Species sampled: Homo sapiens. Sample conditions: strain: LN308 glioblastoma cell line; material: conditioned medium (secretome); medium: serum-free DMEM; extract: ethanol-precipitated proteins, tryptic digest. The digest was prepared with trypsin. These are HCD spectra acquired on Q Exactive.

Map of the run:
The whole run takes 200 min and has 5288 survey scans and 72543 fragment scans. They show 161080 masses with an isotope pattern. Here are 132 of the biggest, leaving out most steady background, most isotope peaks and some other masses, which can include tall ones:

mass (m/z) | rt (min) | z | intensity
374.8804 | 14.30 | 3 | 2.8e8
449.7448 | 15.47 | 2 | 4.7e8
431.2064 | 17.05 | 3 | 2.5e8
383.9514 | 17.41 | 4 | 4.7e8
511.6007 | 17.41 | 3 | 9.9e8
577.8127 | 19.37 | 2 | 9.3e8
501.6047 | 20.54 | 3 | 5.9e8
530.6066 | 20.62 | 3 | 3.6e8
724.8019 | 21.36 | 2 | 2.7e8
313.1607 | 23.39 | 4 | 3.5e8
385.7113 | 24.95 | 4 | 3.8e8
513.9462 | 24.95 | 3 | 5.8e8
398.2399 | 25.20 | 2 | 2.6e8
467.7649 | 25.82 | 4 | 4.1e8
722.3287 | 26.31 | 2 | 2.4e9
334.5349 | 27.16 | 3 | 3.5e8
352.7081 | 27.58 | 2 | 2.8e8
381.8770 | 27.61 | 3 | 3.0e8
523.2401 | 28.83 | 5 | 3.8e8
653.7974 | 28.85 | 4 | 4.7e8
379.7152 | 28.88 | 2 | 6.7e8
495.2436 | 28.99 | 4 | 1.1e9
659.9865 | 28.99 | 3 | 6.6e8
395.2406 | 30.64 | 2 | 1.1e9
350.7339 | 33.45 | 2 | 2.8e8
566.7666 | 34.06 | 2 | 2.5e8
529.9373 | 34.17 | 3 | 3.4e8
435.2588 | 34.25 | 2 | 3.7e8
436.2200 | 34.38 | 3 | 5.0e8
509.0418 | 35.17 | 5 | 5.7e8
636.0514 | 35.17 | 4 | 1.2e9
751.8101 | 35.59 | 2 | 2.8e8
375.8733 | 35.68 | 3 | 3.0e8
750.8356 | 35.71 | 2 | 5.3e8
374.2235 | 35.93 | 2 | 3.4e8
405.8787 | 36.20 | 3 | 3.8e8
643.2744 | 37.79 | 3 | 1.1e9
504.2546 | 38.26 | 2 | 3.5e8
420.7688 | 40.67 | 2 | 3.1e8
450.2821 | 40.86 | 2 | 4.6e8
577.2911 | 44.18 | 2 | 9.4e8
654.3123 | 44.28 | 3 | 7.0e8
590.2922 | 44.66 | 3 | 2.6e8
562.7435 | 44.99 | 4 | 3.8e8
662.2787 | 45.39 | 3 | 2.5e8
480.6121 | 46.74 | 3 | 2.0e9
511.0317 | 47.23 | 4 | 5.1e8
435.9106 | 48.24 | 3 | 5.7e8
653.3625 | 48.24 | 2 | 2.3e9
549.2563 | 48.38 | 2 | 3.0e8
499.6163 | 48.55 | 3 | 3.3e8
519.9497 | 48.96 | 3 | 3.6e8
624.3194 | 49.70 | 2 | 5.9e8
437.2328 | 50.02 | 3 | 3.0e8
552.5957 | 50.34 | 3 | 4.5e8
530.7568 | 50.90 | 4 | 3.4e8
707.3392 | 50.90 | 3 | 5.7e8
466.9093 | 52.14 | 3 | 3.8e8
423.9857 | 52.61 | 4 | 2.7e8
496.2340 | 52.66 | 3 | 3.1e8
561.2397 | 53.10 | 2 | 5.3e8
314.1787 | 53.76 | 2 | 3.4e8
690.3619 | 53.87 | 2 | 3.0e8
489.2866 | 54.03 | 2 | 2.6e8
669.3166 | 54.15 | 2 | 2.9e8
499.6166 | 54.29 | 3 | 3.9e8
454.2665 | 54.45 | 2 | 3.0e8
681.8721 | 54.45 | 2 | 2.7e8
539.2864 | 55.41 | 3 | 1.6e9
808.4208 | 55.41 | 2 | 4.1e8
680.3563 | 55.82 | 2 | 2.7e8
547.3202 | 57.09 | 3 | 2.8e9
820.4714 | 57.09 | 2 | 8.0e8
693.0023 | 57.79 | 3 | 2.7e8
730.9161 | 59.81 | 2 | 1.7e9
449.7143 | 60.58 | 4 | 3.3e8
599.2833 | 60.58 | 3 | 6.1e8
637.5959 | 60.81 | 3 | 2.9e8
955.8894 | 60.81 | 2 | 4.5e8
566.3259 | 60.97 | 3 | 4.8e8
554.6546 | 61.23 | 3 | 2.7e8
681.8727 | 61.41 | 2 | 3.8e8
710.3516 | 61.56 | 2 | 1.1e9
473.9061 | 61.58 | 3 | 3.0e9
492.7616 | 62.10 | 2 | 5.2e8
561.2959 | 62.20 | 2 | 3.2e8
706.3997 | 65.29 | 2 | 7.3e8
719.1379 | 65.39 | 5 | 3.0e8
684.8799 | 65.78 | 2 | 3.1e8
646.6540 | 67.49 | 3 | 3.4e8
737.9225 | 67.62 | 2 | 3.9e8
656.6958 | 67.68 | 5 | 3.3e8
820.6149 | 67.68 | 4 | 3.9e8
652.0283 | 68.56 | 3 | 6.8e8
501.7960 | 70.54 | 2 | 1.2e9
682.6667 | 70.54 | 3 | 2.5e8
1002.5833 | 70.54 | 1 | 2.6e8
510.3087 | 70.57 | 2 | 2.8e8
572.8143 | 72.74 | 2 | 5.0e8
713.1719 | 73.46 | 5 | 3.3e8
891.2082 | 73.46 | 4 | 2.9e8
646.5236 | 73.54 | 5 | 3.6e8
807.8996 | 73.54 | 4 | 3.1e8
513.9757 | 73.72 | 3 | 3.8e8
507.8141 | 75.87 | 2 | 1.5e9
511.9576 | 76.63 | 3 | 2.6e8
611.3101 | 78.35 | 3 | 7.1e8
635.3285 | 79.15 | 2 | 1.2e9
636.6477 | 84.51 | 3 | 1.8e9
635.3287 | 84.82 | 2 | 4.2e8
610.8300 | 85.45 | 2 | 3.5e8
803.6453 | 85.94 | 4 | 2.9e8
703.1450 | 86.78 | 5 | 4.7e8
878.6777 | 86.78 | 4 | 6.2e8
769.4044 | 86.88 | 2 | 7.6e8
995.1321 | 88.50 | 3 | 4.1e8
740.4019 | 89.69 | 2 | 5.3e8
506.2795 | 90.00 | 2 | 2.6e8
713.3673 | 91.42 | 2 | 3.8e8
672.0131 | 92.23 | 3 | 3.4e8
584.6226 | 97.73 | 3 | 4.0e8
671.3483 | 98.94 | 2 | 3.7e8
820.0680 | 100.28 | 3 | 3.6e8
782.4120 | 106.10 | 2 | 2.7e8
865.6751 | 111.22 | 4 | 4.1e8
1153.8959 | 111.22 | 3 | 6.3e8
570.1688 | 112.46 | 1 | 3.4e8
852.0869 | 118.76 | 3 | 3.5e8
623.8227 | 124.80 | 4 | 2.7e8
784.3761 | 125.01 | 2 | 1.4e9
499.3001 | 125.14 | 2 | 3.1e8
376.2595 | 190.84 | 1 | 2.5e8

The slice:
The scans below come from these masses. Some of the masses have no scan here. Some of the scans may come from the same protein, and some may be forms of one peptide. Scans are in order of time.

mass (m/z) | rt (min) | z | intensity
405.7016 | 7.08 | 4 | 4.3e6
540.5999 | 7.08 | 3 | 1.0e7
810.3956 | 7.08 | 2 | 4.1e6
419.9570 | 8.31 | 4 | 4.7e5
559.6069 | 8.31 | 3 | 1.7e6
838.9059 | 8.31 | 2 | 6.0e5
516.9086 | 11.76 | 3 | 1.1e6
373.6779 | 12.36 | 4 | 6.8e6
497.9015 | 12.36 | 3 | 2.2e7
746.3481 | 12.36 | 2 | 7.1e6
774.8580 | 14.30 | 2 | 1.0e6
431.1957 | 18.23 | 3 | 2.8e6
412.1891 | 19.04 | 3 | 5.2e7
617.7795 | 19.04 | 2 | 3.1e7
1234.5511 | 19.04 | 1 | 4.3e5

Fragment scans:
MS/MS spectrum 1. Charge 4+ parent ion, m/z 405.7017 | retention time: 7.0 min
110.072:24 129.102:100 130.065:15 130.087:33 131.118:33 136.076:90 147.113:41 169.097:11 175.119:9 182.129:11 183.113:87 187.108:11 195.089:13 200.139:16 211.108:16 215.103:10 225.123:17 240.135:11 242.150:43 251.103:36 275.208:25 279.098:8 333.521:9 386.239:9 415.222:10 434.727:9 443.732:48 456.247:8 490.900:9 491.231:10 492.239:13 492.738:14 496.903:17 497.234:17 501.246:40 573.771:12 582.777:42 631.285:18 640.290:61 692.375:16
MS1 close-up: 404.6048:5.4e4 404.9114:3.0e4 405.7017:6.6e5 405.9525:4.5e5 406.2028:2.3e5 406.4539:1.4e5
Leading candidate: IQVDYDGHC(+57.02)KEKK
Chance of being right: 0.99
Next best: none in contention
Source protein: Follistatin-related protein 1 (FSTL1, Q12841)
Marked peaks: y_1-H2O+ at 129.102 | imm(Y) at 136.076 | y_10++ at 640.290 | y_7++ at 443.732 | b_2+ at 242.150 | y_9++ at 582.777 | y_1+ at 147.113 | y_8++ at 501.246 | internal-DY-CO at 251.103 | y_1-NH3+ at 130.087 | y_2+ at 275.208 | imm(H) at 110.072 | y_10-H2O++ at 631.285 | b_2-NH3+ at 225.123 | y_5+ at 692.375 | y_8-H2O++ isotope at 492.738 | y_8-H2O++ at 492.239 | internal-GH at 195.089 | y_9-H2O++ at 573.771 | internal-VD-CO at 187.108 | internal-VD at 215.103 | y_6++ at 415.222 | y_7-H2O++ at 434.727 | y_3-H2O+ at 386.239 | internal-DY at 279.098 | b_4+ at 456.247

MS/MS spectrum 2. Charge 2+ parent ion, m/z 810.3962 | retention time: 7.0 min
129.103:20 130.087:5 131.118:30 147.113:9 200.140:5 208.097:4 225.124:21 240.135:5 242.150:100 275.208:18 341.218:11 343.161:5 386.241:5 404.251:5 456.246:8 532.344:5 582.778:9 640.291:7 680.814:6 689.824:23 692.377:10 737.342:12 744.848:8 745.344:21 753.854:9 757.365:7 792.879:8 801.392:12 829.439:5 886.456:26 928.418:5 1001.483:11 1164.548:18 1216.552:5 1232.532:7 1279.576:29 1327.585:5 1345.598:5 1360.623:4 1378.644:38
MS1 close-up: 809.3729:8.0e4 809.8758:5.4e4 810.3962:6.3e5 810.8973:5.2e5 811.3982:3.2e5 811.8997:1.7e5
The same neutral mass as scan 1, at another charge and at about the same time. The peaks in common include scan 1's b_2+, b_4+, y_1+, y_2+, y_5+, y_9++ and y_10++.
Leading candidate: IQVDYDGHC(+57.02)KEKK
Chance of being right: 0.99
Next best: none in contention
Source protein: Follistatin-related protein 1 (FSTL1, Q12841)
Marked peaks: b_2+ at 242.150 | y_11+ at 1378.644 | y_10+ at 1279.576 | y_7+ at 886.456 | y_11++ at 689.824 | b_2-NH3+ at 225.124 | y_12-NH3++ at 745.344 | y_1-H2O+ at 129.103 | y_2+ at 275.208 | y_9+ at 1164.548 | parent-H2O++ at 801.392 | b_12++ at 737.342 | y_8+ at 1001.483 | b_3+ at 341.218 | y_5+ at 692.377 | y_1+ at 147.113 | y_12++ at 753.854 | y_9++ at 582.778 | b_4+ at 456.246 | y_12-H2O++ at 744.848 | y_10++ at 640.291 | y_11-H2O++ at 680.814 | y_3-H2O+ at 386.241 | y_3+ at 404.251 | y_6+ at 829.439 | b_11-H2O+ at 1327.585 | internal-QVD at 343.161 | b_8+ at 928.418 | y_4+ at 532.344 | y_1-NH3+ at 130.087 | b_10+ at 1216.552 | y_11-H2O+ at 1360.623

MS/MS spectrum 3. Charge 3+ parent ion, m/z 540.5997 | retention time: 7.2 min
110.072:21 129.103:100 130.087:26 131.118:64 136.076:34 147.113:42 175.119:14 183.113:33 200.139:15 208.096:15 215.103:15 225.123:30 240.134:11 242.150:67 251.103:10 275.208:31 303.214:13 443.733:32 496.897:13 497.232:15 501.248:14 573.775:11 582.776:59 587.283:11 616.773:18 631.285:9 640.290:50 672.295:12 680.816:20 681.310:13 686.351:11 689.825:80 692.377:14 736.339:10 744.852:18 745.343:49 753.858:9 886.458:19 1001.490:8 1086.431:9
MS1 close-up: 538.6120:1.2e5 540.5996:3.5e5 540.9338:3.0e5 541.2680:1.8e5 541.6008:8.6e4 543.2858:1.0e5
The same neutral mass as scan 1, in a different charge state and at about the same time. Recurring here: scan 1's b_2+, y_1+, y_2+, y_5+, y_7++, y_8++, y_9++ and y_10++.
Leading candidate: IQVDYDGHC(+57.02)KEKK
Chance of being right: 0.99
Next best: none in contention
Source protein: Follistatin-related protein 1 (FSTL1, Q12841)
Marked peaks: y_1-H2O+ at 129.103 | y_11++ at 689.825 | b_2+ at 242.150 | y_9++ at 582.776 | y_10++ at 640.290 | y_12-NH3++ at 745.343 | y_1+ at 147.113 | imm(Y) at 136.076 | y_7++ at 443.733 | y_2+ at 275.208 | b_2-NH3+ at 225.123 | y_1-NH3+ at 130.087 | imm(H) at 110.072 | y_11-H2O++ at 680.816 | y_7+ at 886.458 | y_12-H2O++ at 744.852 | internal-VD at 215.103 | y_5+ at 692.377 | y_8++ at 501.248 | y_11-NH3++ at 681.310 | y_9-H2O++ at 573.775 | y_12++ at 753.858 | y_10-H2O++ at 631.285 | y_8+ at 1001.490

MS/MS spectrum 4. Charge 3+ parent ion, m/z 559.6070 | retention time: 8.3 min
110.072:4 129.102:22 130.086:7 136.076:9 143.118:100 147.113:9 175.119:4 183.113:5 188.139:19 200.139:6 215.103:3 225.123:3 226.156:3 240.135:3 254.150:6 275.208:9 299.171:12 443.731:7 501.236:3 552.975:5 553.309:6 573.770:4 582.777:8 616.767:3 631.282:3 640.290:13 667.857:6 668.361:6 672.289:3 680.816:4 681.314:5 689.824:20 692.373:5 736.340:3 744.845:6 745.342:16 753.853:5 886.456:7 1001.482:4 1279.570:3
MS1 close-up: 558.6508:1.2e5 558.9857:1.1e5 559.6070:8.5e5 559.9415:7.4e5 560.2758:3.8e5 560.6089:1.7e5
Against scan 2, this peptide measures about 57.02 Da heavier. The peaks in common include scan 2's y_5+, y_7+, y_8+, y_9++, y_10+, y_10++, y_11++ and y_12++. Moved by the same mass: that scan's b_2+ to 299.171.
Leading candidate: (+57.02)-IQVDYDGHC(+57.02)KEKK
Chance of being right: 0.90
Next best: none in contention
Source protein: Follistatin-related protein 1 (FSTL1, Q12841)
Marked peaks: a_1+ at 143.118 | y_1-H2O+ at 129.102 | y_11++ at 689.824 | y_12-NH3++ at 745.342 | y_10++ at 640.290 | b_2+ at 299.171 | imm(Y) at 136.076 | y_2+ at 275.208 | y_1+ at 147.113 | y_9++ at 582.777 | y_7++ at 443.731 | y_1-NH3+ at 130.086 | y_7+ at 886.456 | y_12-H2O++ at 744.845 | y_11-NH3++ at 681.314 | y_5+ at 692.373 | y_12++ at 753.853 | y_11-H2O++ at 680.816 | imm(H) at 110.072 | y_8+ at 1001.482 | y_9-H2O++ at 573.770 | y_10+ at 1279.570 | y_10-H2O++ at 631.282 | internal-VD at 215.103

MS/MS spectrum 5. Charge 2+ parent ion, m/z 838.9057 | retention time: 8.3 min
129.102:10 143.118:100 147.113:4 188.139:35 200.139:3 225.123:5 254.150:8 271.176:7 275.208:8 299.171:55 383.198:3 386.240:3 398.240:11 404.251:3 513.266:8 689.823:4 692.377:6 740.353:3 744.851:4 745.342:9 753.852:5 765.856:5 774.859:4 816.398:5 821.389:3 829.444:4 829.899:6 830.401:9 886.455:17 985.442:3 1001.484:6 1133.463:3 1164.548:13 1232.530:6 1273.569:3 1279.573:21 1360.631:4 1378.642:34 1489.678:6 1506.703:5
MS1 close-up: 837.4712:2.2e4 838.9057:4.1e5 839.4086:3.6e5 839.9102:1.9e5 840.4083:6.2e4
The same neutral mass as scan 4, at another charge and at about the same time. Recurring here: scan 4's y_1+, y_2+, y_5+, y_7+, y_8+, y_10+, y_11++ and y_12++.
Leading candidate: (+57.02)-IQVDYDGHC(+57.02)KEKK
Chance of being right: 0.70
Next best: none in contention
Source protein: Follistatin-related protein 1 (FSTL1, Q12841), if the peptide is right
Marked peaks: a_1+ at 143.118 | b_2+ at 299.171 | y_11+ at 1378.642 | y_10+ at 1279.573 | y_7+ at 886.455 | y_9+ at 1164.548 | b_3+ at 398.240 | y_1-H2O+ at 129.102 | y_12-NH3++ at 745.342 | parent-NH3++ at 830.401 | y_2+ at 275.208 | b_4+ at 513.266 | a_2+ at 271.176 | parent-H2O++ at 829.899 | y_5+ at 692.377 | y_12-NH3+ at 1489.678 | y_8+ at 1001.484 | y_12+ at 1506.703 | b_12++ at 765.856 | y_12++ at 753.852 | y_1+ at 147.113 | y_11++ at 689.823 | y_12-H2O++ at 744.851 | y_11-H2O+ at 1360.631 | y_3+ at 404.251 | y_3-H2O+ at 386.240 | b_8+ at 985.442 | b_10+ at 1273.569

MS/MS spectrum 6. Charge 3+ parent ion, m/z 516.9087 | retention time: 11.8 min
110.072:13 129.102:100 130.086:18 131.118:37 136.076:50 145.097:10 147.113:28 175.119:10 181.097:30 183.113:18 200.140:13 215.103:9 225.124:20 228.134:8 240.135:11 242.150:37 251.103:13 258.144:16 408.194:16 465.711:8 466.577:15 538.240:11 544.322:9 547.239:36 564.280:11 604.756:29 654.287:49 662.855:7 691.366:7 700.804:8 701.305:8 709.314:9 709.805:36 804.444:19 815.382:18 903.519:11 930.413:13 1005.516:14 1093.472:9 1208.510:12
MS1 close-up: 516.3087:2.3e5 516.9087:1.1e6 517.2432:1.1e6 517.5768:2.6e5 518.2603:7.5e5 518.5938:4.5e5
Against scan 3, the neutral mass is about 71.07 Da lighter. Recurring here: that scan's b_2+ and y_1+. Shifted by that mass, divided by the ion's charge: that scan's y_7+ to 815.382 (y_6+ here), y_7++ to 408.194 (y_6++ here), y_8+ to 930.413 (y_7+ here), y_8++ to 465.711 (y_7++ here), y_9++ to 547.239 (y_8++ here).
Leading candidate: IQVDYDGH(+57.02)C(+57.02)KEK
Chance of being right: 0.70
Next best: none in contention
Source protein: Follistatin-related protein 1 (FSTL1, Q12841), if the peptide is right
Marked peaks: y_1-H2O+ at 129.102 | imm(Y) at 136.076 | y_10++ at 654.287 | b_2+ at 242.150 | y_11-NH3++ at 709.805 | y_8++ at 547.239 | y_9++ at 604.756 | y_1+ at 147.113 | b_2-NH3+ at 225.124 | y_6+ at 815.382 | y_1-NH3+ at 130.086 | y_2-H2O+ at 258.144 | y_6++ at 408.194 | y_7+ at 930.413 | imm(H) at 110.072 | internal-QV-CO at 200.140 | y_9+ at 1208.510 | y_8-H2O++ at 538.240 | y_4+ at 564.280 | internal-VD at 215.103 | y_11-H2O++ at 709.314 | y_8+ at 1093.472 | y_7++ at 465.711 | internal-QV at 228.134

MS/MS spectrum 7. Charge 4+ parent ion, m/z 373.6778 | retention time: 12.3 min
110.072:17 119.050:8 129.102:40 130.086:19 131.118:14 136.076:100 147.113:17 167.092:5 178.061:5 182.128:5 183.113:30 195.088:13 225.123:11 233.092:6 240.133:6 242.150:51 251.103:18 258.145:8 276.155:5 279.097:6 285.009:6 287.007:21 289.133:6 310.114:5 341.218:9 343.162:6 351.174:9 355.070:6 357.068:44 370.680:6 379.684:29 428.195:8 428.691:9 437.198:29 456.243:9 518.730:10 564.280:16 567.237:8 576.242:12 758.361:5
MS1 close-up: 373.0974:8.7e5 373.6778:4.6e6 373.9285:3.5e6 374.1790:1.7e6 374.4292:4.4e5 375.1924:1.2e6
Against scan 3, the neutral mass is about 128.10 Da lighter. The peaks in common include that scan's b_2+ and y_1+. Shifted by that mass, divided by the ion's charge: that scan's y_5+ to 564.280 (y_4+ here), y_7+ to 758.361 (y_6+ here), y_7++ to 379.684 (y_6++ here), y_8++ to 437.198 (y_7++ here), y_9++ to 518.730 (y_8++ here).
Leading candidate: IQVDYDGHC(+57.02)KEK
Chance of being right: 0.99
Next best: none in contention
Source protein: Follistatin-related protein 1 (FSTL1, Q12841)
Marked peaks: imm(Y) at 136.076 | b_2+ at 242.150 | y_1-H2O+ at 129.102 | y_6++ at 379.684 | y_7++ at 437.198 | y_1-NH3+ at 130.086 | internal-DY-CO at 251.103 | imm(H) at 110.072 | y_1+ at 147.113 | y_4+ at 564.280 | internal-GH at 195.088 | y_9++ at 576.242 | b_2-NH3+ at 225.123 | y_8++ at 518.730 | y_5++ at 351.174 | b_4+ at 456.243 | b_3+ at 341.218 | y_2-H2O+ at 258.145 | y_7-H2O++ at 428.195 | y_9-H2O++ at 567.237 | y_6-H2O++ at 370.680 | internal-QVD at 343.162 | internal-C(+57.02)K at 289.133 | internal-DY at 279.097 | internal-DGH at 310.114 | internal-GH-CO at 167.092 | y_6+ at 758.361 | y_2+ at 276.155

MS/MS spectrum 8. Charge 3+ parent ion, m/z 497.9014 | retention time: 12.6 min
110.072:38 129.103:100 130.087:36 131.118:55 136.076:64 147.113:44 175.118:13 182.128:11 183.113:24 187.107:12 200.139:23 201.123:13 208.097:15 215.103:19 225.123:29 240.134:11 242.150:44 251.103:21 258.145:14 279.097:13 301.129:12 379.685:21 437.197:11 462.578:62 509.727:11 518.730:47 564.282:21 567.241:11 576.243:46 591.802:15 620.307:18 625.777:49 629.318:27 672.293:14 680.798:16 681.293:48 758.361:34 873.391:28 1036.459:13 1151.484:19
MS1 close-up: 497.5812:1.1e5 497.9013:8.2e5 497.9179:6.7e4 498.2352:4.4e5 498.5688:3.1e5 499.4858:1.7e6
Same neutral mass as scan 7, at another charge and at about the same time. The peaks in common include that scan's b_2+, y_1+, y_4+, y_6+, y_6++, y_7++, y_8++ and y_9++.
Leading candidate: IQVDYDGHC(+57.02)KEK
Chance of being right: 0.99
Next best: none in contention
Source protein: Follistatin-related protein 1 (FSTL1, Q12841)
Marked peaks: y_1-H2O+ at 129.103 | imm(Y) at 136.076 | y_10++ at 625.777 | y_11-NH3++ at 681.293 | y_8++ at 518.730 | y_9++ at 576.243 | y_1+ at 147.113 | b_2+ at 242.150 | imm(H) at 110.072 | y_1-NH3+ at 130.087 | y_6+ at 758.361 | b_2-NH3+ at 225.123 | y_7+ at 873.391 | internal-DY-CO at 251.103 | y_4+ at 564.282 | y_6++ at 379.685 | internal-VD at 215.103 | y_9+ at 1151.484 | y_11-H2O++ at 680.798 | y_2-H2O+ at 258.145 | y_8+ at 1036.459 | internal-DY at 279.097 | internal-VD-CO at 187.107 | y_8-H2O++ at 509.727 | y_7++ at 437.197 | y_9-H2O++ at 567.241

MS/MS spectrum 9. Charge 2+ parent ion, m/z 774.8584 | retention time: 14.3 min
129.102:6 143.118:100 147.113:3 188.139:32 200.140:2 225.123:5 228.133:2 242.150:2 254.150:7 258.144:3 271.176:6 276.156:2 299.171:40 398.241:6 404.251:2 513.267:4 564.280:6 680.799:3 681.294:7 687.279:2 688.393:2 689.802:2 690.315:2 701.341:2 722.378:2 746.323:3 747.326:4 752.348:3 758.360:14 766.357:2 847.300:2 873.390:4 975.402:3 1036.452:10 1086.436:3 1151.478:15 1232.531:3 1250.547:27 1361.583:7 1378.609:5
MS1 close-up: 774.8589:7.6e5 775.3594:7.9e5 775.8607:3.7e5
Relative to scan 8, the neutral mass is about 57.02 Da heavier. Shared peaks include that scan's y_1+, y_4+, y_6+, y_7+, y_8+ and y_9+. Moved by the same mass: that scan's b_2+ to 299.171.
Leading candidate: (+57.02)-IQVDYDGHC(+57.02)KEK
Chance of being right: 0.80
Next best: none in contention
Source protein: Follistatin-related protein 1 (FSTL1, Q12841), if the peptide is right
Marked peaks: a_1+ at 143.118 | b_2+ at 299.171 | y_10+ at 1250.547 | y_9+ at 1151.478 | y_6+ at 758.360 | y_8+ at 1036.452 | y_11-NH3+ at 1361.583 | y_11-NH3++ at 681.294 | y_4+ at 564.280 | y_1-H2O+ at 129.102 | a_2+ at 271.176 | b_3+ at 398.241 | y_11+ at 1378.609 | y_7+ at 873.390 | b_4+ at 513.267 | y_11-H2O++ at 680.799 | y_10-H2O+ at 1232.531 | y_1+ at 147.113 | y_2-H2O+ at 258.144 | y_5+ at 701.341 | y_11++ at 689.802 | y_2+ at 276.156 | y_3+ at 404.251 | internal-QV-CO at 200.140 | internal-QV at 228.133

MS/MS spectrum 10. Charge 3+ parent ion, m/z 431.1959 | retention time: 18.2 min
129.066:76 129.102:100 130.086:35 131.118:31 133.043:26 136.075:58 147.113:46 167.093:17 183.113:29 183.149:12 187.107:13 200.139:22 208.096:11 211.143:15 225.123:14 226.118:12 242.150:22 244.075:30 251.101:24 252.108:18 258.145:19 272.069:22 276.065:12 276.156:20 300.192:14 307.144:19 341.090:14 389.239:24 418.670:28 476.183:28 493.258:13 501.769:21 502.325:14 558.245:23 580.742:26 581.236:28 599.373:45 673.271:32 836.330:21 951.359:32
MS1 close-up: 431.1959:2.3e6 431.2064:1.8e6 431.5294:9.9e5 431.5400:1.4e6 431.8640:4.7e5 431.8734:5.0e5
Compared with scan 7, this peptide measures about 200.12 Da lighter. Recurring here: scan 7's b_2+ and y_1+. Moved by the same mass, divided by the ion's charge: that scan's y_6+ to 558.245 (y_4+ here), y_8++ to 418.670 (y_6++ here), y_9++ to 476.183 (y_7++ here).
Leading candidate: IQVDYDGH(+57.02)C(+57.02)K
Chance of being right: 0.75
Next best: none in contention
Source protein: Follistatin-related protein 1 (FSTL1, Q12841), if the peptide is right
Marked peaks: y_1-H2O+ at 129.102 | imm(Y) at 136.075 | y_1+ at 147.113 | y_1-NH3+ at 130.086 | y_5+ at 673.271 | y_7+ at 951.359 | y_7++ at 476.183 | y_6++ at 418.670 | y_9-NH3++ at 581.236 | imm(C(cam)) at 133.043 | y_9-H2O++ at 580.742 | y_4+ at 558.245 | b_2+ at 242.150 | y_6+ at 836.330 | y_2+ at 307.144 | b_2-NH3+ at 225.123

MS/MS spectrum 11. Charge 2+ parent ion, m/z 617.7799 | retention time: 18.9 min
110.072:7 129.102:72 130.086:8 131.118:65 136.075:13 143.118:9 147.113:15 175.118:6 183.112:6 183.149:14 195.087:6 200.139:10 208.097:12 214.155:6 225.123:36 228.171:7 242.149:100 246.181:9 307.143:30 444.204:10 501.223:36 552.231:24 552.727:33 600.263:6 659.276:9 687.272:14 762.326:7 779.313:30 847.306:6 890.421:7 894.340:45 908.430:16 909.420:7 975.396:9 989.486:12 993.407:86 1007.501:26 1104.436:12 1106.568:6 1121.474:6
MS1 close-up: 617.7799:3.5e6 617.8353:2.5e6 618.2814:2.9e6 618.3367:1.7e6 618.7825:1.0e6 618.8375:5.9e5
Relative to scan 7, the neutral mass is about 257.14 Da lighter. The peaks in common include scan 7's b_2+ and y_1+. Moved by the same mass: that scan's y_4+ to 307.143 (y_2+ here), y_6+ to 501.223 (y_4+ here).
Leading candidate: IQVDYDGHC(+57.02)K
Chance of being right: 0.99
Next best: none in contention
Source protein: Follistatin-related protein 1 (FSTL1, Q12841)
Marked peaks: b_2+ at 242.149 | y_8+ at 993.407 | y_1-H2O+ at 129.102 | y_7+ at 894.340 | b_2-NH3+ at 225.123 | y_4+ at 501.223 | y_9-NH3++ at 552.727 | y_2+ at 307.143 | y_6+ at 779.313 | y_9-H2O++ at 552.231 | y_1+ at 147.113 | imm(Y) at 136.075 | y_9-NH3+ at 1104.436 | y_3+ at 444.204 | y_8-H2O+ at 975.396 | y_1-NH3+ at 130.086 | imm(H) at 110.072 | a_2+ at 214.155 | y_9+ at 1121.474 | internal-GH at 195.087
Probable second peptide in the scan: KVVGC(+57.02)SC(+57.02)VVVK, charge 2, m/z 617.84; its peaks: b_2+ at 228.171 | y_2+ at 246.181 | b_8+ at 890.421 | y_8+ at 908.430 | b_9+ at 989.486 | y_9+ at 1007.501 | y_10+ at 1106.568

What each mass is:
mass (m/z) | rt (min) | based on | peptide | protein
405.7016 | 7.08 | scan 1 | IQVDYDGHC(+57.02)KEKK | FSTL1
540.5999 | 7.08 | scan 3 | IQVDYDGHC(+57.02)KEKK | FSTL1
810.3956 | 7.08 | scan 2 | IQVDYDGHC(+57.02)KEKK | FSTL1
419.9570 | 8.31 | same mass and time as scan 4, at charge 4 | (+57.02)-IQVDYDGHC(+57.02)KEKK | FSTL1
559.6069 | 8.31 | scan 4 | (+57.02)-IQVDYDGHC(+57.02)KEKK | FSTL1
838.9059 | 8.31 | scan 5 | (+57.02)-IQVDYDGHC(+57.02)KEKK (uncertain) | FSTL1, if the peptide is right
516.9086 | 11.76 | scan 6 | IQVDYDGH(+57.02)C(+57.02)KEK (uncertain) | FSTL1, if the peptide is right
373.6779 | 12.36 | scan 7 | IQVDYDGHC(+57.02)KEK | FSTL1
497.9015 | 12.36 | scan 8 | IQVDYDGHC(+57.02)KEK | FSTL1
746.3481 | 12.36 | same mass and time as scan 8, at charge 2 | IQVDYDGHC(+57.02)KEK | FSTL1
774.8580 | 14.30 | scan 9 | (+57.02)-IQVDYDGHC(+57.02)KEK (uncertain) | FSTL1, if the peptide is right
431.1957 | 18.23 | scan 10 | IQVDYDGH(+57.02)C(+57.02)K (uncertain) | FSTL1, if the peptide is right
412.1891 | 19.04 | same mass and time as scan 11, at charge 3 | IQVDYDGHC(+57.02)K | FSTL1
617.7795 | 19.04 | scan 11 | IQVDYDGHC(+57.02)K | FSTL1
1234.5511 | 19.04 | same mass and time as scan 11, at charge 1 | IQVDYDGHC(+57.02)K | FSTL1

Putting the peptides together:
- Scans 1, 2, 3, 4, 7, 8 and 11: 3 peptides of Follistatin-related protein 1 (FSTL1, Q12841). These scans cover residues 90-102 of its 308 residues. Scans 5, 6, 9 and 10 may belong here too.